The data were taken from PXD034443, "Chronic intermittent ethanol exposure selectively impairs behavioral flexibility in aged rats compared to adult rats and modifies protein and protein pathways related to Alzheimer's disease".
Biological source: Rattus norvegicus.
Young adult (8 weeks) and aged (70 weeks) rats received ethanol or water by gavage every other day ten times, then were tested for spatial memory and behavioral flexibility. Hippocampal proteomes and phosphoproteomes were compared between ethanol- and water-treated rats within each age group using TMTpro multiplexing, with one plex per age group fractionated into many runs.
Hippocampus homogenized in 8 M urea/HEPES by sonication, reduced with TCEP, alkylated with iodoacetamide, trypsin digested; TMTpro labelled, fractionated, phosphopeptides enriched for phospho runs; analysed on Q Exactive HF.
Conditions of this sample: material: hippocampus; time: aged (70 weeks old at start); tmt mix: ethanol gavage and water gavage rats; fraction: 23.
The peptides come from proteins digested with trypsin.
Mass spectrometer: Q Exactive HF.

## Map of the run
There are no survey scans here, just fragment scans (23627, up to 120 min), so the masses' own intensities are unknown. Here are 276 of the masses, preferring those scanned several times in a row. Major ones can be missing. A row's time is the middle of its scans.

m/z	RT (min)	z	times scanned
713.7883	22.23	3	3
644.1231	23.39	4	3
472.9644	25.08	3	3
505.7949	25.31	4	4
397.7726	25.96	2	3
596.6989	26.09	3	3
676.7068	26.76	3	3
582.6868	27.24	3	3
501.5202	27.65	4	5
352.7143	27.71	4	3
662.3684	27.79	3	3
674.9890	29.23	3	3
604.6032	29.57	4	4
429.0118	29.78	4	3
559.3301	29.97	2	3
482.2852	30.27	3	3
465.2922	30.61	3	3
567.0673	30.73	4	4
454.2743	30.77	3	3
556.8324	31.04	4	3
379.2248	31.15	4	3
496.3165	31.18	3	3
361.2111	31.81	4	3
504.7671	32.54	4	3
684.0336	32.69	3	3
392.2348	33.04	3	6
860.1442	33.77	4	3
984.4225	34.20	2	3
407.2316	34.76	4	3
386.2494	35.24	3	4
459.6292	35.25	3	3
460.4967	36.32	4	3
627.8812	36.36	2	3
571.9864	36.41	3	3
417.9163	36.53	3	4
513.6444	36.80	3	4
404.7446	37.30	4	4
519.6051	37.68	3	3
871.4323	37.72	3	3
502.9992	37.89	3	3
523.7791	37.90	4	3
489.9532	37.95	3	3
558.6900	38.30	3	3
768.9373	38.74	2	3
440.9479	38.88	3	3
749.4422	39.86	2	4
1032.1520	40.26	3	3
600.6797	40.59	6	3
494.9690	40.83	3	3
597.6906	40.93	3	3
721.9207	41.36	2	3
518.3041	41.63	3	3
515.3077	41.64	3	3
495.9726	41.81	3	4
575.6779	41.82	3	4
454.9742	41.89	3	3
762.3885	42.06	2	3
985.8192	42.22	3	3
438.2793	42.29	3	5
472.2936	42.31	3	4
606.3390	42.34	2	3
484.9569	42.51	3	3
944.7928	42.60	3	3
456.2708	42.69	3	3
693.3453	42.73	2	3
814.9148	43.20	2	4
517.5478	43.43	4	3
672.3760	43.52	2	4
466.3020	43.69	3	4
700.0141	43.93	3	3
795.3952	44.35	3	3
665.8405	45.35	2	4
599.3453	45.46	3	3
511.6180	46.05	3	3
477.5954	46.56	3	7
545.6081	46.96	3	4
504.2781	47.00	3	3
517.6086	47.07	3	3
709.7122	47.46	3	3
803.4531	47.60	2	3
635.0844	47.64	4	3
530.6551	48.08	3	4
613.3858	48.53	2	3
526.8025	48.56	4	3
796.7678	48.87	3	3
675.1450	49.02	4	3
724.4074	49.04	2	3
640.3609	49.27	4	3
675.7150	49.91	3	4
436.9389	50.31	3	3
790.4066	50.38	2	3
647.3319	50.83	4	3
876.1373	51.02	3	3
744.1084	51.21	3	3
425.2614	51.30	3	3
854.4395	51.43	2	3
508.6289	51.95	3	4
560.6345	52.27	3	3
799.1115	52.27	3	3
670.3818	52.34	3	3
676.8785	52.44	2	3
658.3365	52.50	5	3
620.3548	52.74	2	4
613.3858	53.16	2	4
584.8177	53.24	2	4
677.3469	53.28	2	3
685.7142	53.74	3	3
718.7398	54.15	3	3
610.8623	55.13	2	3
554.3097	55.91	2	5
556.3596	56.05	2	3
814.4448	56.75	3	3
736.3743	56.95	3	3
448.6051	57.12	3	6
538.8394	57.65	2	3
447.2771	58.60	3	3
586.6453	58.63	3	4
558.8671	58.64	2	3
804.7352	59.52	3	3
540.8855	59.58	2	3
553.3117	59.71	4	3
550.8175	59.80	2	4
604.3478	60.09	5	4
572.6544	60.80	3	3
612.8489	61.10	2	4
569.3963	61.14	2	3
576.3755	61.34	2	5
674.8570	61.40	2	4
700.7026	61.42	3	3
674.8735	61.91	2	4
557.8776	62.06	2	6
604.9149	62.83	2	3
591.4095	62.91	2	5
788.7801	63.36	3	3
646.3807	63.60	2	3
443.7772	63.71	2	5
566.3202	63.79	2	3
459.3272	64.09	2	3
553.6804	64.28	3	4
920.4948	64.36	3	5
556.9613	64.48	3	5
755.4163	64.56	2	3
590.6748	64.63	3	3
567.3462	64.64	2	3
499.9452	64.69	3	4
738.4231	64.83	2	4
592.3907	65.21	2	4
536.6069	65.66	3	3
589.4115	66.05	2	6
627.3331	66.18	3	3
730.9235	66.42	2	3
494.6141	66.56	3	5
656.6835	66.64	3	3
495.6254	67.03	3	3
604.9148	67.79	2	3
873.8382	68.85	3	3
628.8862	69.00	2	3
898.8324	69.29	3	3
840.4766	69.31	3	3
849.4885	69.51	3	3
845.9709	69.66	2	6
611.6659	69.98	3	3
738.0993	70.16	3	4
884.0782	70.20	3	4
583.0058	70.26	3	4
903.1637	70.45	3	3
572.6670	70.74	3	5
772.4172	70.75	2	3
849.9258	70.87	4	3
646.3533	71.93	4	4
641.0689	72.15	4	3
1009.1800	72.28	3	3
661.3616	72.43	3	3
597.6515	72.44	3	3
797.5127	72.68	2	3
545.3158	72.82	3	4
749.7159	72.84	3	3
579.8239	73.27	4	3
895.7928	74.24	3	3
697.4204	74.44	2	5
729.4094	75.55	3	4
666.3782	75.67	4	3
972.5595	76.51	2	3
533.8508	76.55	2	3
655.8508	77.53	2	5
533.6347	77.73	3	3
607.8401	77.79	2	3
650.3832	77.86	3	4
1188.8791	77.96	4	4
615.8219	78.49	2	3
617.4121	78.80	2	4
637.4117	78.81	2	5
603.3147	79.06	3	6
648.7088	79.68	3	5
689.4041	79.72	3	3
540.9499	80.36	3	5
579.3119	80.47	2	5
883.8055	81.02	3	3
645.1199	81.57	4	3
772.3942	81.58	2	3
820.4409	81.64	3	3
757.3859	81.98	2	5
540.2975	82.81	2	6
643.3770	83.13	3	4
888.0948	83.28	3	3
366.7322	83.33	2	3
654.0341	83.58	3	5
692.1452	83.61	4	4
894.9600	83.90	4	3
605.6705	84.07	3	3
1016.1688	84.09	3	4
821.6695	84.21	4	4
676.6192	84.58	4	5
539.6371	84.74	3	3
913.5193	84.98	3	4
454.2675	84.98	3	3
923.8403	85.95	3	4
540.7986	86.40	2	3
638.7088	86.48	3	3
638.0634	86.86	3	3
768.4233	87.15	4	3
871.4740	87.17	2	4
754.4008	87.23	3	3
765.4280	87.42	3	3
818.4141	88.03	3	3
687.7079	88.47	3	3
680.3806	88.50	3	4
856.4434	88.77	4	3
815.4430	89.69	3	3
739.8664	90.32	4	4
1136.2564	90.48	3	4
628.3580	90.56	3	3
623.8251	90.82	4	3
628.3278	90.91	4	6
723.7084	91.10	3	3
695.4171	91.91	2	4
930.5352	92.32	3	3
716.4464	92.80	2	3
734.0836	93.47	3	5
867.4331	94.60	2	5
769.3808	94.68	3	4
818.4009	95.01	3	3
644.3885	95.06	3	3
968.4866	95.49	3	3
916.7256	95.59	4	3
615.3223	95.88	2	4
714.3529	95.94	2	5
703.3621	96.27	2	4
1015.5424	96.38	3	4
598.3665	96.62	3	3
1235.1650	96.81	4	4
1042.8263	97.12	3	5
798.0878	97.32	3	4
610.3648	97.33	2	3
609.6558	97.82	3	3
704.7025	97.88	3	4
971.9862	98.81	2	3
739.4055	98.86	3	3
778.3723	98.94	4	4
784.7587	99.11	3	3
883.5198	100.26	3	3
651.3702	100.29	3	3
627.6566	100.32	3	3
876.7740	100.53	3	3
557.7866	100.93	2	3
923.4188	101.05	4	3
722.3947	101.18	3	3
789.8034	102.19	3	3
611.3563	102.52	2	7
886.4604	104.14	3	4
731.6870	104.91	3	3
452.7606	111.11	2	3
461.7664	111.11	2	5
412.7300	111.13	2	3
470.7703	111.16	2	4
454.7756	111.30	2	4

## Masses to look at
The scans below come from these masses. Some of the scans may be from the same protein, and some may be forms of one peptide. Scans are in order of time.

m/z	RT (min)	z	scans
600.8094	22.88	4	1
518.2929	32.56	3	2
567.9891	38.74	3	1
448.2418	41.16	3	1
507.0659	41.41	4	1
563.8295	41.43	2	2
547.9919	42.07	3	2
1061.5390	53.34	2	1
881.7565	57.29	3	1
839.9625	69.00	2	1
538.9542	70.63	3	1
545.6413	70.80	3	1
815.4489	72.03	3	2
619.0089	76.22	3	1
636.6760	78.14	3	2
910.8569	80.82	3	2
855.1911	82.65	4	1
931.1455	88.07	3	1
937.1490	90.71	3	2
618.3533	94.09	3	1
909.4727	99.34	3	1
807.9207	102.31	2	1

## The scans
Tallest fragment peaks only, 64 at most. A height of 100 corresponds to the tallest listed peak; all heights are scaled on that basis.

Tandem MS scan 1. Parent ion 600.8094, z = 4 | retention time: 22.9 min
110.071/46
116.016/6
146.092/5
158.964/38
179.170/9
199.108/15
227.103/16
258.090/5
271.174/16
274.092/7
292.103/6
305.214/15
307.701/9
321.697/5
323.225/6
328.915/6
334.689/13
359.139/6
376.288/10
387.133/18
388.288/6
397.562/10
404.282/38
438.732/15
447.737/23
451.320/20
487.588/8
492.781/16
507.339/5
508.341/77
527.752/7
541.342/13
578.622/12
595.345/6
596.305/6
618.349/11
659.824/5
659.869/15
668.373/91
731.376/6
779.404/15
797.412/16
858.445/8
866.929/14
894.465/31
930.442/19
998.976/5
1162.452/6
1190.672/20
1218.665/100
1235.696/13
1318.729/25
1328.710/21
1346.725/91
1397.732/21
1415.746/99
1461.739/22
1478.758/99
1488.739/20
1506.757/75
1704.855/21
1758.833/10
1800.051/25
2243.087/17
Interpreted peaks: 451.32 y1+ +K(tmtpro), 508.34 y2+ +G, 668.37 y3+ +C(cam), 334.69 y3++, 797.41 y4+ +E, 894.47 y5+ +P, 447.74 y5++, 527.75 y6++ +C(cam), 1758.83 y12+, 930.44 y13++ +T, 998.98 y14++ +H, 404.28 b1+ +(tmtpro)-V, 541.34 b2+ +H, 271.17 b2++, 321.70 b3++ +T, 492.78 b6++ +GER, 1218.67 b8+ +PH, 1346.73 b9+ +Q, 1506.76 b10+ +C(cam), 866.93 b12++ +PE, 779.40 y4-H2O+, 438.73 y5-H2O++, 1328.71 b9-H2O+, 1488.74 b10-H2O+, 376.29 a1+, 1190.67 a8+, 1318.73 a9+, 1478.76 a10+, 596.31 prec-H2O++++, 199.11 PE-CO internal, 227.10 PE internal, 258.09 C(cam)P internal, 387.13 C(cam)PE internal, 110.07 immonium H, 305.21 intact tag
Top hit: (tmtpro)-VHTGERPHQC(cam)PEC(cam)GK(tmtpro)
Est. probability: 99%
Other candidates: n/a

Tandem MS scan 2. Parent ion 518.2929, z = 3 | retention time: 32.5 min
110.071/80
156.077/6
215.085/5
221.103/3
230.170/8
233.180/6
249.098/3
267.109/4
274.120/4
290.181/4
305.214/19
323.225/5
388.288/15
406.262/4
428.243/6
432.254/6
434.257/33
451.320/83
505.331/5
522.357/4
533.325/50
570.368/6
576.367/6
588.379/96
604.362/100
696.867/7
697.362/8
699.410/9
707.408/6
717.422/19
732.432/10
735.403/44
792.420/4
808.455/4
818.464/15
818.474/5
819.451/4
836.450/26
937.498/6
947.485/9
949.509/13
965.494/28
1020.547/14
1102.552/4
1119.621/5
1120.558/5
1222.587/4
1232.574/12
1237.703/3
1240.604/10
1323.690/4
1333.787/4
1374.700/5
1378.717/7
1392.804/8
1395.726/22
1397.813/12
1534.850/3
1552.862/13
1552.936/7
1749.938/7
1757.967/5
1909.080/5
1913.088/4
Interpreted peaks: 451.32 y1+ +K(tmtpro), 588.38 y2+ +H, 717.42 y3+ +E, 818.47 y4+ +T, 949.51 y5+ +M, 1020.55 y6+ +A, 1119.62 y7+ +V, 434.26 b1+ +(tmtpro)-E, 533.33 b2+ +V, 604.36 b3+ +A, 735.40 b4+ +M, 836.45 b5+ +T, 965.49 b6+ +E, 1102.55 b7+ +H, 570.37 y2-H2O+, 699.41 y3-H2O+, 947.49 b6-H2O+, 406.26 a1+, 505.33 a2+, 576.37 a3+, 707.41 a4+, 808.46 a5+, 937.50 a6+, 1552.86 prec+, 249.10 EH-H2O internal, 267.11 EH internal, 110.07 immonium H, 305.21 intact tag
Top hit: (tmtpro)-EVAMTEHK(tmtpro)
Est. probability: 99%
Other candidates: n/a

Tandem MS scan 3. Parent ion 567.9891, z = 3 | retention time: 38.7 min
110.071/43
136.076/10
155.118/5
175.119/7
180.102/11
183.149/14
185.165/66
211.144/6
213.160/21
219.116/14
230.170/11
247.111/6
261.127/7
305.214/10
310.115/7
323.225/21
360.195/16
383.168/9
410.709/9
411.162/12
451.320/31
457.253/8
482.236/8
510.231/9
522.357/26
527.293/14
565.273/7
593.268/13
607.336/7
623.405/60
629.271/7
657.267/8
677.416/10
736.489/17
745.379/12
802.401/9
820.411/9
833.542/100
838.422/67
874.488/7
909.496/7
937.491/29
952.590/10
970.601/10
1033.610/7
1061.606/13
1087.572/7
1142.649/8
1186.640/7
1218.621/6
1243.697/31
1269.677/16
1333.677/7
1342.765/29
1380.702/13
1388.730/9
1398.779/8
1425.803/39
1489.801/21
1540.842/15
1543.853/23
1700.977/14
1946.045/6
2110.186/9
Interpreted peaks: 451.32 y1+ +K(tmtpro), 522.36 y2+ +A, 623.41 y3+ +T, 736.49 y4+ +I, 833.54 y5+ +P, 970.60 y6+ +H, 1142.65 y8+ +GD, 1243.70 y9+ +T, 1342.77 y10+ +V, 1489.80 y11+ +M(ox), 213.16 b2+ +VI, 360.20 b3+ +M(ox), 952.59 y6-H2O+, 1425.80 y11-CH4SO+, 185.17 a2+, 183.15 PI-CO internal, 211.14 PI internal, 219.12 M(ox)V-CO internal, 247.11 M(ox)V internal, 261.13 IM(ox) internal, 310.12 GDH internal, 411.16 TGDH internal, 110.07 immonium H, 305.21 intact tag
Top hit: VIM(ox)VTGDHPITAK(tmtpro)
Est. probability: 99%
Other candidates: n/a

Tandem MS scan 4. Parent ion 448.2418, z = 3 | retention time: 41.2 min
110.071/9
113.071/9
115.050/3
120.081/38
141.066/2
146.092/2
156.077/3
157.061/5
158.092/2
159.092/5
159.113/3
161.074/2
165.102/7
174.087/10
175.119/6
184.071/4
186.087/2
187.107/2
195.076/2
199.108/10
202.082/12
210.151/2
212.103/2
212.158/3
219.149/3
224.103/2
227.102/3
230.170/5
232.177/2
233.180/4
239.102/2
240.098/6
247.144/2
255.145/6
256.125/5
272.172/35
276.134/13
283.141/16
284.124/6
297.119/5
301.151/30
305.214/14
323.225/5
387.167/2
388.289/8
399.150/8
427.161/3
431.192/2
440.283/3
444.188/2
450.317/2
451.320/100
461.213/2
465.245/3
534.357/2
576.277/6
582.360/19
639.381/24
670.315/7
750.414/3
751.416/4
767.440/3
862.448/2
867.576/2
Interpreted peaks: 451.32 y1+ +K(tmtpro), 582.36 y2+ +M, 639.38 y3+ +G, 767.44 y4+ +Q, 202.08 b2+ +NS, 301.15 b3+ +V, 576.28 b5+ +FQ, 750.41 y4-NH3+, 184.07 b2-H2O+, 283.14 b3-H2O+, 284.12 b3-NH3+, 431.19 b4-NH3+, 174.09 a2+, 158.09 QG-CO internal, 159.11 SV-CO internal, 186.09 QG internal, 187.11 SV internal, 219.15 VF-CO internal, 247.14 VF internal, 276.13 FQ internal, 461.21 FQQG internal, 120.08 immonium F, 305.21 intact tag
Top hit: NSVFQQGMK(tmtpro)
Est. probability: 99%
Other candidates: n/a

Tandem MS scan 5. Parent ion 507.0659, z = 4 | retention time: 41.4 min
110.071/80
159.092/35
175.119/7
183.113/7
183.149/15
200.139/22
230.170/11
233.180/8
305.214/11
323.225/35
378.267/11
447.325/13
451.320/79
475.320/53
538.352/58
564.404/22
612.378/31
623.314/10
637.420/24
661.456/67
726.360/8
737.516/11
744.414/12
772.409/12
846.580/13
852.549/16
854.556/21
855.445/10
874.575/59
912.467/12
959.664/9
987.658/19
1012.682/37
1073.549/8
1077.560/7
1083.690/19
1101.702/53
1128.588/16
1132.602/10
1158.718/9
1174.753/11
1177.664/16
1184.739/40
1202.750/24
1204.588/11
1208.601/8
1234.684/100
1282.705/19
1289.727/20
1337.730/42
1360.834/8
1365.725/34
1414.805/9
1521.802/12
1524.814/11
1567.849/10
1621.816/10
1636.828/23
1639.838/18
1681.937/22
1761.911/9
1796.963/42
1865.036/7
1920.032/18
Interpreted peaks: 451.32 y1+ +K(tmtpro), 538.35 y2+ +S, 637.42 y3+ +V, 737.52 b1+ +(tmtpro)-K(tmtpro), 874.58 b2+ +H, 987.66 b3+ +I, 1101.70 b4+ +N, 1202.75 b5+ +T, 1083.69 b4-H2O+, 1184.74 b5-H2O+, 846.58 a2+, 959.66 a3+, 1174.75 a5+, 110.07 immonium H, 159.09 immonium W, 305.21 intact tag
Top hit: (tmtpro)-K(tmtpro)HINTWVSK(tmtpro)
Est. probability: 99%
Other candidates: n/a

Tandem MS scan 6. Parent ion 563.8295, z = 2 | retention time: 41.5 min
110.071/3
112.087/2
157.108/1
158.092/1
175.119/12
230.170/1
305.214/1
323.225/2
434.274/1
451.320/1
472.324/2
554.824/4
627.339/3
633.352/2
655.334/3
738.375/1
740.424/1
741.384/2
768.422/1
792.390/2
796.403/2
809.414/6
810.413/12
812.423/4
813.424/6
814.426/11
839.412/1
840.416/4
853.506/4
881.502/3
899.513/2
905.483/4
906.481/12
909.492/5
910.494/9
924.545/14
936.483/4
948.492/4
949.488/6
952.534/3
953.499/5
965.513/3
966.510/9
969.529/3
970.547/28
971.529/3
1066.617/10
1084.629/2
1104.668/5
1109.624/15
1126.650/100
Interpreted peaks: 175.12 y1+ +R, 472.32 y4+ +ILA, 655.33 b3+ +(tmtpro)-AQE(na), 768.42 b4+ +I, 881.50 b5+ +L, 952.53 b6+ +A, 157.11 y1-H2O+, 158.09 y1-NH3+, 627.34 a3+, 740.42 a4+, 853.51 a5+, 924.55 a6+, 554.82 prec-H2O++, 1126.65 prec+, 112.09 immonium R-NH3, 305.21 intact tag
Top hit: (tmtpro)-AQEILAR with a sodium ion in place of a proton (+21.982 Da) (unlocalised)
Est. probability: 40%
Other candidates: n/a

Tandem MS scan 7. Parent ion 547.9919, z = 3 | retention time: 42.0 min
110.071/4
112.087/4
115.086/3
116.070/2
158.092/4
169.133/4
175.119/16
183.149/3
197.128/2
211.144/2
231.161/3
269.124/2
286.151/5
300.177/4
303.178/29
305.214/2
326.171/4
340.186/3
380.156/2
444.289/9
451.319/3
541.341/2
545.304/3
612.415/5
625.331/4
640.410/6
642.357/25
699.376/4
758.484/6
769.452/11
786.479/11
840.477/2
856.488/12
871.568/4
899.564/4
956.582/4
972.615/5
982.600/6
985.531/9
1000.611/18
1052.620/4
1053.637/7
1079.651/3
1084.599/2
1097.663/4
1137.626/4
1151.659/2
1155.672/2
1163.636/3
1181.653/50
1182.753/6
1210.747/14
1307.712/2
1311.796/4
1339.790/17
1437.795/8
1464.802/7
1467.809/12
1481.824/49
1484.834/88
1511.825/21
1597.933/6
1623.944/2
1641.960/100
Interpreted peaks: 175.12 y1+ +R, 303.18 y2+ +Q, 545.30 y4+ +LE, 642.36 y5+ +P, 856.49 y7+ +IT, 985.53 y8+ +E, 1084.60 y9+ +V, 1181.65 y10+ +P, 231.16 b1++ +(tmtpro)-R, 786.48 b4+ +PVE, 899.56 b5+ +I, 1000.61 b6+ +T, 1097.66 b7+ +P, 1210.75 b8+ +L, 1339.79 b9+ +E, 158.09 y1-NH3+, 286.15 y2-NH3+, 625.33 y5-NH3+, 1163.64 y10-H2O+, 541.34 b2-NH3+, 640.41 b3-NH3+, 769.45 b4-NH3+, 982.60 b6-H2O+, 1079.65 b7-H2O+, 758.48 a4+, 871.57 a5+, 972.62 a6+, 1182.75 a8+, 1311.80 a9+, 1641.96 prec+, 326.17 PVE internal, 340.19 PLE internal, 112.09 immonium R-NH3, 305.21 intact tag
Top hit: (tmtpro)-RPVEITPLEQR
Est. probability: 99%
Other candidates: n/a

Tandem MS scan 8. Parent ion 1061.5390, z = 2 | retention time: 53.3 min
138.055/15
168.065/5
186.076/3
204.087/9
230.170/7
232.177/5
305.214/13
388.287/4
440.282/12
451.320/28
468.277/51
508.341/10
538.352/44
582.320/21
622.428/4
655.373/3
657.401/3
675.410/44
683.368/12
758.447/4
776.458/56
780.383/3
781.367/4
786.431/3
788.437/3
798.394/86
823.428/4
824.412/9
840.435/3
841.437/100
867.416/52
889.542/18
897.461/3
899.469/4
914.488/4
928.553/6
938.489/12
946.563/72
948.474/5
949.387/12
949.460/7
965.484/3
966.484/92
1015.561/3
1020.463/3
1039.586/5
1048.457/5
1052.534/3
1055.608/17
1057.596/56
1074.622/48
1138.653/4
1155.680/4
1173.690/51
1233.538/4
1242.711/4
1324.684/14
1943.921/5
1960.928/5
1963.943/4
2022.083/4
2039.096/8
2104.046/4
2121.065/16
Interpreted peaks: 451.32 y1+ +K(tmtpro), 538.35 y2+ +S, 675.41 y3+ +H, 776.46 y4+ +T, 889.54 y5+ +L, 946.56 y6+ +G, 1074.62 y7+ +Q, 1173.69 y8+ +V, 1324.68 y9+ +C(triox), 468.28 b1+ +(tmtpro)-Y, 582.32 b2+ +N, 683.37 b3+ +T, 798.39 b4+ +D, 949.39 b5+ +C(triox), 1048.46 b6+ +V, 1233.54 b8+ +QG, 657.40 y3-H2O+, 758.45 y4-H2O+, 928.55 y6-H2O+, 1057.60 y7-NH3+, 1155.68 y8-H2O+, 780.38 b4-H2O+, 781.37 b4-NH3+, 440.28 a1+, 655.37 a3+, 1020.46 a6+, 1052.53 prec-H2O++, 305.21 intact tag
Top hit: (tmtpro)-YNTDC(triox)VQGLTHSK(tmtpro)
Est. probability: 90%
Other candidates: n/a

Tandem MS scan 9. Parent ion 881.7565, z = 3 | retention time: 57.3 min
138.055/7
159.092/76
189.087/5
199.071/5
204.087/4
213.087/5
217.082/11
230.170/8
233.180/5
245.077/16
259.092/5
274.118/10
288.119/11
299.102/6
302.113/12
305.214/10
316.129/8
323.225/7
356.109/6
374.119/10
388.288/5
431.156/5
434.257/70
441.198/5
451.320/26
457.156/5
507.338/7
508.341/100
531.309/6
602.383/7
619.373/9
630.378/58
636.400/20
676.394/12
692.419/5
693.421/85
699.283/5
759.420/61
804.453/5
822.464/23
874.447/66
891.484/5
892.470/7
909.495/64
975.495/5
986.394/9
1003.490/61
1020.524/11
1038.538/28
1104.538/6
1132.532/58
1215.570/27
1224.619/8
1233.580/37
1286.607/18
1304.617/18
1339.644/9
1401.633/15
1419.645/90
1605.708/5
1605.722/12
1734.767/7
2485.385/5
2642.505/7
Interpreted peaks: 451.32 y1+ +K(tmtpro), 508.34 y2+ +G, 636.40 y3+ +Q, 693.42 y4+ +G, 822.46 y5+ +E, 909.50 y6+ +S, 1038.54 y7+ +E, 1224.62 y8+ +W, 1339.64 y9+ +D, 434.26 b1+ +(tmtpro)-E, 531.31 b2+ +P, 630.38 b3+ +V, 759.42 b4+ +E, 874.45 b5+ +D, 1003.49 b6+ +E, 1132.53 b7+ +E, 1233.58 b8+ +T, 1304.62 b9+ +A, 1419.65 b10+ +D, 1605.72 b11+ +W, 1734.77 b12+ +E, 619.37 y3-NH3+, 676.39 y4-NH3+, 804.45 y5-H2O+, 891.48 y6-H2O+, 892.47 y6-NH3+, 1020.52 y7-H2O+, 1215.57 b8-H2O+, 1286.61 b9-H2O+, 1401.63 b10-H2O+, 602.38 a3+, 975.50 a6+, 1104.54 a7+, 189.09 ES-CO internal, 199.07 ES-H2O internal, 217.08 ES internal, 245.08 ED internal, 259.09 EE internal, 274.12 DW-CO internal, 288.12 TAD internal, 302.11 DW internal, 316.13 WE internal, 356.11 EDE-H2O internal, 374.12 EDE internal, 431.16 DWE internal, 441.20 PVED internal, 699.28 PVEDEE internal, 159.09 immonium W, 305.21 intact tag
Top hit: (tmtpro)-EPVEDEETADWESEGQGK(tmtpro)
Est. probability: 99%
Other candidates: n/a

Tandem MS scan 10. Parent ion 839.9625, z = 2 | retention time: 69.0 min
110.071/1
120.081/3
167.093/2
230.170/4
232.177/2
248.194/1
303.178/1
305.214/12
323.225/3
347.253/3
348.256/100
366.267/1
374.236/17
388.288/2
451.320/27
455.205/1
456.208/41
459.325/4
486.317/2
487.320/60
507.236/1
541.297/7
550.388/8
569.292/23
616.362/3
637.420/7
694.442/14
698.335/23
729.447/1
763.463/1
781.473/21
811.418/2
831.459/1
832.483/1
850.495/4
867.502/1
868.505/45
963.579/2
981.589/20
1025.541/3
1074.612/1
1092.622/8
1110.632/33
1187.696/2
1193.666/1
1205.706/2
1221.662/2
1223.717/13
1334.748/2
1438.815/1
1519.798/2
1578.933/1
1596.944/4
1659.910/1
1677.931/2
Interpreted peaks: 451.32 y1+ +K(tmtpro), 550.39 y2+ +V, 637.42 y3+ +S, 694.44 y4+ +G, 781.47 y5+ +S, 868.51 y6+ +S, 981.59 y7+ +L, 1110.63 y8+ +E, 1223.72 y9+ +I, 456.21 b1+ +(tmtpro)-C(triox), 569.29 b2+ +I, 698.34 b3+ +E, 811.42 b4+ +L, 763.46 y5-H2O+, 850.50 y6-H2O+, 963.58 y7-H2O+, 1092.62 y8-H2O+, 1205.71 y9-H2O+, 541.30 a2+, 305.21 intact tag
Top hit: (tmtpro)-C(triox)IELSSGSVK(tmtpro)
Est. probability: 90%
Other candidates: n/a

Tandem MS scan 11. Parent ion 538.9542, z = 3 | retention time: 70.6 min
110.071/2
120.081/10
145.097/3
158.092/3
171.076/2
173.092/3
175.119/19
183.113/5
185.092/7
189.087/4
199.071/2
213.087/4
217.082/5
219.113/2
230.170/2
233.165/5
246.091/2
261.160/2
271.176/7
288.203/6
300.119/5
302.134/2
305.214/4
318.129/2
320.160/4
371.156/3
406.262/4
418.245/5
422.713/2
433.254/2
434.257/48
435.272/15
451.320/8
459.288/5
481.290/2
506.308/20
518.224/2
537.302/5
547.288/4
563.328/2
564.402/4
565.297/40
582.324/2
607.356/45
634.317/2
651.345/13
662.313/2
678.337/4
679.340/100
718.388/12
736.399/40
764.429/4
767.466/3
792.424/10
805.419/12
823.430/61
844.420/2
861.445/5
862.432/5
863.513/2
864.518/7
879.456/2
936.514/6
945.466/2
Interpreted peaks: 175.12 y1+ +R, 288.20 y2+ +I, 435.27 y3+ +F, 506.31 y4+ +A, 607.36 y5+ +T, 736.40 y6+ +E, 823.43 y7+ +S, 936.51 y8+ +L, 434.26 b1+ +(tmtpro)-E, 565.30 b2+ +M, 679.34 b3+ +N, 792.42 b4+ +L, 879.46 b5+ +S, 158.09 y1-NH3+, 271.18 y2-NH3+, 418.25 y3-NH3+, 718.39 y6-H2O+, 805.42 y7-H2O+, 547.29 b2-H2O+, 662.31 b3-NH3+, 861.45 b5-H2O+, 862.43 b5-NH3+, 406.26 a1+, 537.30 a2+, 651.35 a3+, 764.43 a4+, 145.10 TA-CO internal, 173.09 TA internal, 189.09 SE-CO internal, 199.07 SE-H2O internal, 217.08 SE internal, 219.11 AF internal, 233.17 FI-CO internal, 246.09 MN internal, 261.16 FI internal, 300.12 SET-H2O internal, 302.13 ETA internal, 318.13 SET internal, 320.16 TAF internal, 120.08 immonium F, 305.21 intact tag
Top hit: (tmtpro)-EMNLSETAFIR
Est. probability: 99%
Other candidates: n/a

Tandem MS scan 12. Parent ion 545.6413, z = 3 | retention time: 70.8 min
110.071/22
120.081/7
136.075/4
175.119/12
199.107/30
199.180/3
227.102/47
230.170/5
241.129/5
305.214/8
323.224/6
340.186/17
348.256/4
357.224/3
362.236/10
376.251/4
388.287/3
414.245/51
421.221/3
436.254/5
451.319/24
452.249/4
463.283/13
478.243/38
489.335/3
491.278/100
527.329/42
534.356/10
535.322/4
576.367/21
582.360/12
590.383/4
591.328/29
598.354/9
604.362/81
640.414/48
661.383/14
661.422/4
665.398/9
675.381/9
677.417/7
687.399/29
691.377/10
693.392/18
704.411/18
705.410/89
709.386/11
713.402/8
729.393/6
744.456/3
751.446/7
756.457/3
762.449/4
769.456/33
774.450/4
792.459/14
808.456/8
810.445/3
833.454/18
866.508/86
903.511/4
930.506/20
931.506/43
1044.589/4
Interpreted peaks: 175.12 y1+ +R, 421.22 y3+ +VM(ox), 478.24 y4+ +G, 591.33 y5+ +L, 704.41 y6+ +L, 833.45 y7+ +E, 930.51 y8+ +P, 362.24 b1+ +(tmtpro)-G, 491.28 b2+ +E, 604.36 b3+ +I, 705.41 b4+ +T, 931.51 b6+ +PE, 1044.59 b7+ +L, 357.22 y3-CH4SO+, 414.25 y4-CH4SO+, 527.33 y5-CH4SO+, 640.41 y6-CH4SO+, 769.46 y7-CH4SO+, 866.51 y8-CH4SO+, 687.40 b4-H2O+, 463.28 a2+, 576.37 a3+, 677.42 a4+, 903.51 a6+, 199.11 TP internal, 227.10 PE internal, 340.19 PEL internal, 305.21 intact tag
Top hit: (tmtpro)-GEITPELLGVM(ox)R
Est. probability: 99%
Other candidates: n/a

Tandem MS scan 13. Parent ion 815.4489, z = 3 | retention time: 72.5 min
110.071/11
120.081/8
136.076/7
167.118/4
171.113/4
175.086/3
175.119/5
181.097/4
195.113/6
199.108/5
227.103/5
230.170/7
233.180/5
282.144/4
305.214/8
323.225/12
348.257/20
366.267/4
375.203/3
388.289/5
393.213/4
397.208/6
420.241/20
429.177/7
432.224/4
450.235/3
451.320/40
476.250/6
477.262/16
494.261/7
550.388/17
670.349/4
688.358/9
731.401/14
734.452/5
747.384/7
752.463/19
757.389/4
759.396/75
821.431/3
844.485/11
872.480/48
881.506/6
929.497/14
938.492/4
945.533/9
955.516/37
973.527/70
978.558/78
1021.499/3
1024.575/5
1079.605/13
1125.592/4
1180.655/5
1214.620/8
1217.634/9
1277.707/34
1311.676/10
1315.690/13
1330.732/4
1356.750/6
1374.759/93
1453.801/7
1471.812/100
Interpreted peaks: 451.32 y1+ +K(tmtpro), 550.39 y2+ +V, 752.46 y3+ +W(ox), 881.51 y4+ +E, 978.56 y5+ +P, 1079.61 y6+ +T, 1180.66 y7+ +T, 1277.71 y8+ +P, 1374.76 y9+ +P, 1471.81 y10+ +P, 420.24 b1+ +(tmtpro)-D, 477.26 b2+ +G, 688.36 b4+ +PN, 759.40 b5+ +A, 872.48 b6+ +L, 973.53 b7+ +T, 734.45 y3-H2O+, 1356.75 y9-H2O+, 1453.80 y10-H2O+, 670.35 b4-H2O+, 955.52 b7-H2O+, 731.40 a5+, 844.49 a6+, 945.53 a7+, 167.12 PP-CO internal, 171.11 TP-CO internal, 181.10 TP-H2O internal, 195.11 PP internal, 199.11 TP internal, 227.10 PE internal, 393.21 TPPP internal, 397.21 PPTT internal, 429.18 PEW(ox) internal, 494.26 PPPTT internal, 305.21 intact tag
Top hit: (tmtpro)-DGPNALTPPPTTPEW(ox)VK(tmtpro)
Est. probability: 90%
Other candidates: n/a

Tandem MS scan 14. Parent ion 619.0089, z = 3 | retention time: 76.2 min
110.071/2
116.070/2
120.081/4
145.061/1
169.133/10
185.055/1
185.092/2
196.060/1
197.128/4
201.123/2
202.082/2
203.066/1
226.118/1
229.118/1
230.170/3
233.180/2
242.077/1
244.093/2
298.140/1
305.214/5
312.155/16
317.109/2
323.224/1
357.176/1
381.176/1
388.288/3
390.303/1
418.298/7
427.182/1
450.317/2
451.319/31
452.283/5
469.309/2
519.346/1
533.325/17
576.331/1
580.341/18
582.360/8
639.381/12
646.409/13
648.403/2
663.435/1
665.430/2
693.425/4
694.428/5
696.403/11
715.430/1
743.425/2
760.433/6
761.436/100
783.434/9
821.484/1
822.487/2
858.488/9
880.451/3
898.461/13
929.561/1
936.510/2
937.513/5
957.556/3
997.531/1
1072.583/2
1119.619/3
Interpreted peaks: 451.32 y1+ +K(tmtpro), 582.36 y2+ +M, 639.38 y3+ +G, 696.40 y4+ +G, 783.43 y5+ +S, 898.46 y6+ +D, 997.53 y7+ +V, 418.30 b1+ +(tmtpro)-L, 533.33 b2+ +D, 646.41 b3+ +L, 761.44 b4+ +D, 858.49 b5+ +P, 957.56 b6+ +V, 1072.58 b7+ +D, 880.45 y6-H2O+, 743.43 b4-H2O+, 390.30 a1+, 929.56 a6+, 145.06 SG internal, 169.13 PV-CO internal, 185.06 DS-H2O internal, 197.13 PV internal, 201.12 DL-CO internal, 202.08 SGG internal, 203.07 DS internal, 229.12 DL internal, 312.16 DPV internal, 317.11 DSGG internal, 427.18 DPVD internal, 305.21 intact tag
Top hit: (tmtpro)-LDLDPVDSGGMK(tmtpro)
Est. probability: 99%
Other candidates: n/a

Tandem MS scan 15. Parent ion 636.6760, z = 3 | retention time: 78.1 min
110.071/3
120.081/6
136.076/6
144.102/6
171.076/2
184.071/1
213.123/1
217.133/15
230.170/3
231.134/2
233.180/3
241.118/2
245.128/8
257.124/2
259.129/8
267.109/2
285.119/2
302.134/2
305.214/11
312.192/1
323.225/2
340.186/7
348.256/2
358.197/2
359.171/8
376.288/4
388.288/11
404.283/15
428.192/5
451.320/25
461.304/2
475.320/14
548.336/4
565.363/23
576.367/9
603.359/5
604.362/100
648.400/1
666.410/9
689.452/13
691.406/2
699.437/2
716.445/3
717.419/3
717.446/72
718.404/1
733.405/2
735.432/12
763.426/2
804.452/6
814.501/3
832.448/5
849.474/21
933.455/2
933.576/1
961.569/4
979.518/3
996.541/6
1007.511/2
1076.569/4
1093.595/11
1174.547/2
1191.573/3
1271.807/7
Interpreted peaks: 451.32 y1+ +K(tmtpro), 565.36 y2+ +N, 666.41 y3+ +T, 1191.57 y7+, 404.28 b1+ +(tmtpro)-V, 475.32 b2+ +A, 604.36 b3+ +E, 717.45 b4+ +I, 814.50 b5+ +P, 961.57 b6+ +F, 548.34 y2-NH3+, 648.40 y3-H2O+, 735.43 y4-H3PO4+, 849.47 y5-H3PO4+, 996.54 y6-H3PO4+, 1093.60 y7-H3PO4+, 1174.55 y7-NH3+, 699.44 b4-H2O+, 376.29 a1+, 576.37 a3+, 689.45 a4+, 933.58 a6+, 217.13 PF-CO internal, 245.13 PF internal, 340.19 EIP internal, 359.17 PFN internal, 120.08 immonium F, 305.21 intact tag
Top hit: (tmtpro)-VAEIPFNS(ph)TNK(tmtpro)
Est. probability: 95%
Other candidates: n/a

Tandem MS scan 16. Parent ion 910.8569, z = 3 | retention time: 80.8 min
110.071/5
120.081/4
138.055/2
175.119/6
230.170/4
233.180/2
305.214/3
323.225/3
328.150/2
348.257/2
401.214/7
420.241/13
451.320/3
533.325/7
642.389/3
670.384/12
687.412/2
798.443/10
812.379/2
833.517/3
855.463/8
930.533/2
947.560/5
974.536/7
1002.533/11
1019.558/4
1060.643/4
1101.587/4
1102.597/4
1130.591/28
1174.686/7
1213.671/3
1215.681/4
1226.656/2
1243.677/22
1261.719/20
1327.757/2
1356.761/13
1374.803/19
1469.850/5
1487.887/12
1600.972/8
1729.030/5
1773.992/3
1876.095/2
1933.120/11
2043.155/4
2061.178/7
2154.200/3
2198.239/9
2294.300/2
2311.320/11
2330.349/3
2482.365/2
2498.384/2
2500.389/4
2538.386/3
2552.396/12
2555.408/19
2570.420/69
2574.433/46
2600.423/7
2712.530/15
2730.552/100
Interpreted peaks: 175.12 y1+ +R, 401.21 y3+ +PE, 833.52 y4+ +K(tmtpro), 947.56 y5+ +N, 1060.64 y6+ +L, 1174.69 y7+ +N, 1261.72 y8+ +S, 1374.80 y9+ +L, 1487.89 y10+ +L, 1600.97 y11+ +L, 1729.03 y12+ +Q, 1876.10 y13+ +F, 1933.12 y14+ +G, 2061.18 y15+ +Q, 2198.24 y16+ +H, 2311.32 y17+ +L, 420.24 b1+ +(tmtpro)-D, 533.33 b2+ +L, 670.38 b3+ +H, 798.44 b4+ +Q, 855.46 b5+ +G, 1002.53 b6+ +F, 1130.59 b7+ +Q, 1243.68 b8+ +L, 1356.76 b9+ +L, 1469.85 b10+ +L, 2330.35 b15+, 930.53 y5-NH3+, 2043.16 y15-H2O+, 2294.30 y17-NH3+, 1226.66 b8-NH3+, 642.39 a3+, 974.54 a6+, 1102.60 a7+, 1215.68 a8+, 2730.55 prec+, 110.07 immonium H, 120.08 immonium F, 305.21 intact tag
Top hit: (tmtpro)-DLHQGFQLLLSNLNK(tmtpro)PER
Est. probability: 99%
Other candidates: n/a

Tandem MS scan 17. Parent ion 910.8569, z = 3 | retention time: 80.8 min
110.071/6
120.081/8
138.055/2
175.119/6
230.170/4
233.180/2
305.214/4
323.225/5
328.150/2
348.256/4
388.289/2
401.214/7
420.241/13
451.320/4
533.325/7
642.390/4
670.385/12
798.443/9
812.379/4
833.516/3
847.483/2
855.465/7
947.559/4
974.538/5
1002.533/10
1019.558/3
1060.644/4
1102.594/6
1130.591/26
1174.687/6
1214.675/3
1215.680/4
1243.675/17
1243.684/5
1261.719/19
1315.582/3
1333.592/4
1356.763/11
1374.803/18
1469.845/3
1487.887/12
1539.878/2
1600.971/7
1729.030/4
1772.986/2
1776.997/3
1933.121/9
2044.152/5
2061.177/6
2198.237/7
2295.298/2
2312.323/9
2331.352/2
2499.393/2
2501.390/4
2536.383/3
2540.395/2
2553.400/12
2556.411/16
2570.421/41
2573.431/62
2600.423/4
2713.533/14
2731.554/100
Same precursor as scan 16 and at about the same time. The peaks in common include that scan's y8+, y9+, y10+, y11+, y12+, y14+, y15+ and y16+.
Interpreted peaks: 175.12 y1+ +R, 401.21 y3+ +PE, 833.52 y4+ +K(tmtpro), 947.56 y5+ +N, 1060.64 y6+ +L, 1174.69 y7+ +N, 1261.72 y8+ +S, 1374.80 y9+ +L, 1487.89 y10+ +L, 1600.97 y11+ +L, 1729.03 y12+ +Q, 1933.12 y14+ +GF, 2061.18 y15+ +Q, 2198.24 y16+ +H, 420.24 b1+ +(tmtpro)-D, 533.33 b2+ +L, 670.39 b3+ +H, 798.44 b4+ +Q, 855.47 b5+ +G, 1002.53 b6+ +F, 1130.59 b7+ +Q, 1243.68 b8+ +L, 1356.76 b9+ +L, 1469.85 b10+ +L, 2044.15 y15-NH3+, 2312.32 b15-H2O+, 642.39 a3+, 974.54 a6+, 1102.59 a7+, 1215.68 a8+, 110.07 immonium H, 120.08 immonium F, 305.21 intact tag
Top hit: (tmtpro)-DLHQGFQLLLSNLNK(tmtpro)PER
Est. probability: 99%
Other candidates: n/a

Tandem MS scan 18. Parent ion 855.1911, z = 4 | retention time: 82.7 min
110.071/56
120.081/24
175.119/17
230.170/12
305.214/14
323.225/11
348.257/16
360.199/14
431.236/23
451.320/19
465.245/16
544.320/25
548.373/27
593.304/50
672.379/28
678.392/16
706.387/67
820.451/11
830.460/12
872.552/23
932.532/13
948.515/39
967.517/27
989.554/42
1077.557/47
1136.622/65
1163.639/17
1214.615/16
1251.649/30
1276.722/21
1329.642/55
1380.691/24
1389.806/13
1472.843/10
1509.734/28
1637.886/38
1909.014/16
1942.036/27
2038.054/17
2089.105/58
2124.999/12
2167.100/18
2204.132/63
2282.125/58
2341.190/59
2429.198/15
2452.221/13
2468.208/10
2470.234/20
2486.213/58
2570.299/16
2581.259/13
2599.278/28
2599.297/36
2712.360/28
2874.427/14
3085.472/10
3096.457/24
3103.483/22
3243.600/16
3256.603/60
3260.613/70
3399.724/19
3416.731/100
Interpreted peaks: 175.12 y1+ +R, 360.20 y3+ +GQ, 431.24 y4+ +A, 544.32 y5+ +L, 672.38 y6+ +Q, 932.53 y8+ +LF, 989.55 y9+ +G, 1136.62 y10+ +F, 1251.65 y11+ +D, 1380.69 y12+ +E, 1509.73 y13+ +E, 1942.04 y14+ +K(tmtpro), 2089.11 y15+ +F, 2204.13 y16+ +D, 2341.19 y17+ +H, 2470.23 y18+ +E, 2599.28 y19+ +E, 2712.36 y20+ +L, 465.25 b1+ +(tmtpro)-C(cam), 593.30 b2+ +Q, 706.39 b3+ +I, 948.52 b5+ +LE, 1077.56 b6+ +E, 1214.62 b7+ +H, 1329.64 b8+ +D, 1909.01 b10+ +FK(tmtpro), 2038.05 b11+ +E, 2167.10 b12+ +E, 2282.13 b13+ +D, 2429.20 b14+ +F, 2486.21 b15+ +G, 2599.30 b16+ +L, 2874.43 b18+ +FQ, 2452.22 y18-H2O+, 2468.21 b15-H2O+, 678.39 a3+, 110.07 immonium H, 120.08 immonium F, 305.21 intact tag
Top hit: (tmtpro)-C(cam)QILEEHDFK(tmtpro)EEDFGLFQLAGQR
Est. probability: 99%
Other candidates: n/a

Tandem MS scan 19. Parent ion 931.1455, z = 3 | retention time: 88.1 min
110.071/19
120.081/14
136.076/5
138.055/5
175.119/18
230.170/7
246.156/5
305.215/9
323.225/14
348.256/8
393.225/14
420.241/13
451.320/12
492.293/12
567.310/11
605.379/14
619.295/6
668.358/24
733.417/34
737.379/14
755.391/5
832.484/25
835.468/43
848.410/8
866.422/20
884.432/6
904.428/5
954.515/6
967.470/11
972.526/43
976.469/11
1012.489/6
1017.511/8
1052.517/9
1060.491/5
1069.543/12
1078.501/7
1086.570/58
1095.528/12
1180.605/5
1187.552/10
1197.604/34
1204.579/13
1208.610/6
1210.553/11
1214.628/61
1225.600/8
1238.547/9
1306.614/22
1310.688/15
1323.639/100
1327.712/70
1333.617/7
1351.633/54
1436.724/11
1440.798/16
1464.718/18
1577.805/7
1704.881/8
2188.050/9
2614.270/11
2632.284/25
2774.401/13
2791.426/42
Interpreted peaks: 175.12 y1+ +R, 246.16 y2+ +A, 393.23 y3+ +F, 492.29 y4+ +V, 605.38 y5+ +I, 835.47 y7+ +TE, 972.53 y8+ +H, 1086.57 y9+ +N, 1214.63 y10+ +Q, 1327.71 y11+ +L, 1440.80 y12+ +I, 420.24 b1+ +(tmtpro)-D, 567.31 b2+ +F, 668.36 b3+ +T, 755.39 b4+ +S, 884.43 b5+ +E, 1012.49 b6+ +Q, 1351.63 b9+ +ID(-h2o)E, 1464.72 b10+ +I, 1577.81 b11+ +L, 1069.54 y9-NH3+, 1197.60 y10-NH3+, 1310.69 y11-NH3+, 737.38 b4-H2O+, 866.42 b5-H2O+, 1204.58 b8-H2O+, 1333.62 b9-H2O+, 1323.64 a9+, 1436.72 a10+, 2791.43 prec+, 110.07 immonium H, 120.08 immonium F, 305.22 intact tag
Top hit: (tmtpro)-DFTSEQID(-h2o)EILQNHTEIVFAR
Est. probability: 45%
Other candidates: (tmtpro)-DFTSEQIDE(-h2o)ILQNHTEIVFAR (confidence 25%); (tmtpro)-DFTSE(-h2o)QIDEILQNHTEIVFAR (confidence 15%)
The fragments leave the site open.

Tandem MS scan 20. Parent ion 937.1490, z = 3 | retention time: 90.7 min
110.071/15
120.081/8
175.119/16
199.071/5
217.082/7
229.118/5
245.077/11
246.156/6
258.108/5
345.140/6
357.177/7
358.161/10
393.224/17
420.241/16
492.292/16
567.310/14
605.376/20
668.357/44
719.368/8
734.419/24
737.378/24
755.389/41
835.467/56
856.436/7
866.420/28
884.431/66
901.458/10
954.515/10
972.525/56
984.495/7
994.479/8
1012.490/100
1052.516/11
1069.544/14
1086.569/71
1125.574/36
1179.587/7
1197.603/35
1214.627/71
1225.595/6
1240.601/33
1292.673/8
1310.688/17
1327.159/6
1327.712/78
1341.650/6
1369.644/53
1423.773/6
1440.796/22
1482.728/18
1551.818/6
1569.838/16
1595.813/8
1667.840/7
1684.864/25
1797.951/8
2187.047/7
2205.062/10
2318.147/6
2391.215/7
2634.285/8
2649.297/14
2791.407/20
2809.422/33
Interpreted peaks: 175.12 y1+ +R, 246.16 y2+ +A, 393.22 y3+ +F, 492.29 y4+ +V, 605.38 y5+ +I, 734.42 y6+ +E, 835.47 y7+ +T, 972.53 y8+ +H, 1086.57 y9+ +N, 1214.63 y10+ +Q, 1327.71 y11+ +L, 1440.80 y12+ +I, 1569.84 y13+ +E, 1684.86 y14+ +D, 1797.95 y15+ +I, 420.24 b1+ +(tmtpro)-D, 567.31 b2+ +F, 668.36 b3+ +T, 755.39 b4+ +S, 884.43 b5+ +E, 1012.49 b6+ +Q, 1125.57 b7+ +I, 1240.60 b8+ +D, 1369.64 b9+ +E, 1482.73 b10+ +I, 1595.81 b11+ +L, 2205.06 b16+, 2318.15 b17+ +I, 954.52 y8-H2O+, 1069.54 y9-NH3+, 1197.60 y10-NH3+, 1310.69 y11-NH3+, 1423.77 y12-NH3+, 1551.82 y13-H2O+, 1667.84 y14-NH3+, 737.38 b4-H2O+, 866.42 b5-H2O+, 994.48 b6-H2O+, 2187.05 b16-H2O+, 856.44 a5+, 984.50 a6+, 1341.65 a9+, 2809.42 prec+, 199.07 SE-H2O internal, 217.08 SE internal, 229.12 ID internal, 245.08 DE internal, 258.11 EQ internal, 345.14 SEQ internal, 357.18 QID internal, 358.16 IDE internal, 110.07 immonium H, 120.08 immonium F
Top hit: (tmtpro)-DFTSEQIDEILQNHTEIVFAR
Est. probability: 99%
Other candidates: n/a

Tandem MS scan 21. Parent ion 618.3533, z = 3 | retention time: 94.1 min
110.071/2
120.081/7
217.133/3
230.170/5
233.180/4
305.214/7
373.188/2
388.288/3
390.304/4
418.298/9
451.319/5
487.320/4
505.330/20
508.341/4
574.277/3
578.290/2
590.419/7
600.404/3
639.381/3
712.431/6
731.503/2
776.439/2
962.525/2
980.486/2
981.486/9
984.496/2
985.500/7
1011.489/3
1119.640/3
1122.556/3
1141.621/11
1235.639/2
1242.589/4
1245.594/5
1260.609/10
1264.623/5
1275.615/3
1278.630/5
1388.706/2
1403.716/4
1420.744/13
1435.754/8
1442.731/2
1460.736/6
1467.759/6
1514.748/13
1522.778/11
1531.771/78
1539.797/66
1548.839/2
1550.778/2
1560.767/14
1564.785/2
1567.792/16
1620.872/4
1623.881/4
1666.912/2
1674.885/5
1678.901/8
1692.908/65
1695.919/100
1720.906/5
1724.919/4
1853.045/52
Interpreted peaks: 451.32 y1+ +K(tmtpro), 712.43 y3+ +FN, 962.53 y5+ +ID(na), 1122.56 y6+ +C(cam), 1235.64 y7+ +L, 1435.75 y9+ +SL, 418.30 b1+ +(tmtpro)-L, 505.33 b2+ +S, 731.50 b4+ +LL, 1141.62 b7+ +C(cam)ID(na), 487.32 b2-H2O+, 600.40 b3-H2O+, 390.30 a1+, 590.42 a3+, 1853.05 prec+, 120.08 immonium F, 305.21 intact tag
Top hit: (tmtpro)-LSLLC(cam)IDFNK(tmtpro) plus a sodium ion in place of a proton (+21.982 Da), site not determined
Est. probability: 40%
Other candidates: n/a

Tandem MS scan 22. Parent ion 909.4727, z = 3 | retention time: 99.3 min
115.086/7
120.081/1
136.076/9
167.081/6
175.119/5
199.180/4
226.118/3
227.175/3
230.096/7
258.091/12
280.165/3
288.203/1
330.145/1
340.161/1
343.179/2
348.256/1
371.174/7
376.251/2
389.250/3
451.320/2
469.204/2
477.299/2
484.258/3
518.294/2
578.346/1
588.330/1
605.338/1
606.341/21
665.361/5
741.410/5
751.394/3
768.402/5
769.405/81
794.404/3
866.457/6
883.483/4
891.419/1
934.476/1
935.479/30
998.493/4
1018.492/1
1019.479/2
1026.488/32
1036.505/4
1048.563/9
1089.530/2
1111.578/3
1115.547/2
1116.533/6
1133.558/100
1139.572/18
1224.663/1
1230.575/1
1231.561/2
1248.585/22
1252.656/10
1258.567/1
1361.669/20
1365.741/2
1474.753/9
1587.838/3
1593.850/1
Interpreted peaks: 175.12 y1+ +R, 288.20 y2+ +L, 389.25 y3+ +T, 518.29 y4+ +E, 665.36 y5+ +F, 794.40 y6+ +E, 1036.51 y8+ +QN, 1133.56 y9+ +P, 1248.59 y10+ +D, 1361.67 y11+ +L, 1474.75 y12+ +I, 1587.84 y13+ +L, 376.25 b1+ +(tmtpro)-A, 477.30 b2+ +T, 606.34 b3+ +E, 769.41 b4+ +Y, 866.46 b5+ +P, 1026.49 b6+ +C(cam), 1139.57 b7+ +L, 1252.66 b8+ +L, 1365.74 b9+ +I, 1593.85 b11+ +LD, 891.42 y7-NH3+, 1018.49 y8-H2O+, 1019.48 y8-NH3+, 1115.55 y9-H2O+, 1116.53 y9-NH3+, 1230.58 y10-H2O+, 1231.56 y10-NH3+, 588.33 b3-H2O+, 751.39 b4-H2O+, 348.26 a1+, 578.35 a3+, 741.41 a4+, 998.49 a6+, 1111.58 a7+, 1224.66 a8+, 199.18 LL-CO internal, 226.12 PQ internal, 227.18 LL internal, 230.10 PC(cam)-CO internal, 258.09 PC(cam) internal, 340.16 PQN internal, 371.17 PC(cam)L internal, 469.20 PQNE internal, 484.26 PC(cam)LL internal, 120.08 immonium F, 136.08 immonium Y
Top hit: (tmtpro)-ATEYPC(cam)LLILDPQNEFETLR
Est. probability: 99%
Other candidates: n/a

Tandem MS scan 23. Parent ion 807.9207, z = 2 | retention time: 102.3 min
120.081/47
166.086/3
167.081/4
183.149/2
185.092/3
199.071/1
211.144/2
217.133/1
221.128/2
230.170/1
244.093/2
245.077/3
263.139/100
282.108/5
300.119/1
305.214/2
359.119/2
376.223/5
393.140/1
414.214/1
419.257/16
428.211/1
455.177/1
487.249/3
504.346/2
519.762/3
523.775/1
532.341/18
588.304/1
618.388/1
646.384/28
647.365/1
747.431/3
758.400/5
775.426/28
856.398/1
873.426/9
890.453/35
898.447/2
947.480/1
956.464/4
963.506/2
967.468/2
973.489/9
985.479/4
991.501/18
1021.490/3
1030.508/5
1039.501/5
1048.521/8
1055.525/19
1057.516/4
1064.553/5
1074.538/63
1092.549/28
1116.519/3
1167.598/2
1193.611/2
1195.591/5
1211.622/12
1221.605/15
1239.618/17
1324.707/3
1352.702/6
Interpreted peaks: 166.09 y1+ +F, 263.14 y2+ +P, 376.22 y3+ +L, 419.26 b1+ +(tmtpro)-N, 532.34 b2+ +L, 646.38 b3+ +N, 775.43 b4+ +E, 890.45 b5+ +D, 991.50 b6+ +T, 1092.55 b7+ +T, 1239.62 b8+ +F, 1352.70 b9+ +L, 758.40 b4-NH3+, 873.43 b5-NH3+, 973.49 b6-H2O+, 1074.54 b7-H2O+, 1221.61 b8-H2O+, 504.35 a2+, 618.39 a3+, 747.43 a4+, 963.51 a6+, 1064.55 a7+, 1211.62 a8+, 1324.71 a9+, 183.15 LP-CO internal, 211.14 LP internal, 244.09 NE internal, 245.08 ED internal, 359.12 NED internal, 120.08 immonium F, 305.21 intact tag
Top hit: (tmtpro)-NLNEDTTFLPF
Est. probability: 99%
Other candidates: n/a

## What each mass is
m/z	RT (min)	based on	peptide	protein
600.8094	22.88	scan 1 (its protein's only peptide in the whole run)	(tmtpro)-VHTGERPHQC(cam)PEC(cam)GK(tmtpro)	Repin1 (rests on one peptide)
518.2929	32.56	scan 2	(tmtpro)-EVAMTEHK(tmtpro)	Atp1a3
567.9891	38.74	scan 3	VIM(ox)VTGDHPITAK(tmtpro)	Atp1a3 (or a close relative)
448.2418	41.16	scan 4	NSVFQQGMK(tmtpro)	Atp1a3 (or a close relative)
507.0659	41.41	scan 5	(tmtpro)-K(tmtpro)HINTWVSK(tmtpro)	Serpinb9
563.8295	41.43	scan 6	(tmtpro)-AQEILAR, carrying a sodium ion in place of a proton (+21.982 Da) at an undetermined site (only a guess)	Atp1a3, if the peptide is right
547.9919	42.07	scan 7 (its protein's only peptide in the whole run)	(tmtpro)-RPVEITPLEQR	Ccdc90b (rests on one peptide)
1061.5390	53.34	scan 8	(tmtpro)-YNTDC(triox)VQGLTHSK(tmtpro)	Atp1a3
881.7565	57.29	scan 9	(tmtpro)-EPVEDEETADWESEGQGK(tmtpro)	G4
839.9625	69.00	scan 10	(tmtpro)-C(triox)IELSSGSVK(tmtpro)	Atp1a3
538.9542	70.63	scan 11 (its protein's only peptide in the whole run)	(tmtpro)-EMNLSETAFIR	Pbld (rests on one peptide)
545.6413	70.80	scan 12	(tmtpro)-GEITPELLGVM(ox)R	Gnaz
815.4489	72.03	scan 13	(tmtpro)-DGPNALTPPPTTPEW(ox)VK(tmtpro)	Atp1a3 (or a close relative)
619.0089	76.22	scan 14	(tmtpro)-LDLDPVDSGGMK(tmtpro)	G4
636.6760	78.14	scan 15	(tmtpro)-VAEIPFNS(ph)TNK(tmtpro)	Atp1a3 (or a close relative)
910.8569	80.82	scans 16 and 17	(tmtpro)-DLHQGFQLLLSNLNK(tmtpro)PER	Serpinb9
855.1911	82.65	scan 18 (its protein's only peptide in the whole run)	(tmtpro)-C(cam)QILEEHDFK(tmtpro)EEDFGLFQLAGQR	Glmn (rests on one peptide)
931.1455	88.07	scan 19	(tmtpro)-DFTSEQID(-h2o)EILQNHTEIVFAR (site uncertain)	Atp1a3
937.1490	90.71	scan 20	(tmtpro)-DFTSEQIDEILQNHTEIVFAR	Atp1a3
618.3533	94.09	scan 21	(tmtpro)-LSLLC(cam)IDFNK(tmtpro) with a sodium ion in place of a proton (+21.982 Da) (unlocalised) (only a guess)	Thop1, if the peptide is right
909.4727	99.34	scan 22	(tmtpro)-ATEYPC(cam)LLILDPQNEFETLR	Tbc1d13
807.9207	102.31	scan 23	(tmtpro)-NLNEDTTFLPF	Thop1

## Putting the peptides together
- Scans 2, 3, 4, 8, 10, 13, 15, 19 and 20: 8 peptides of Sodium/potassium-transporting ATPase subunit alpha-3 (Atp1a3, P06687). These scans cover residues 28-35, 45-57, 65-81, 449-458, 467-477, 603-615, 662-682 and 932-940 of its 1013 residues. 4 of the peptides could also come from a close relative. Scan 6 may belong here too.
- Scans 5, 16 and 17: 2 peptides of Serpin family B member 9 (Serpinb9, A0A8I6A0T8). These scans cover residues 87-104 and 152-160 of its 396 residues.
- Scans 9 and 14: 2 peptides of Uncharacterized protein C6orf47 homolog (G4, Q6MG51). These scans cover residues 114-125 and 263-280 of its 293 residues.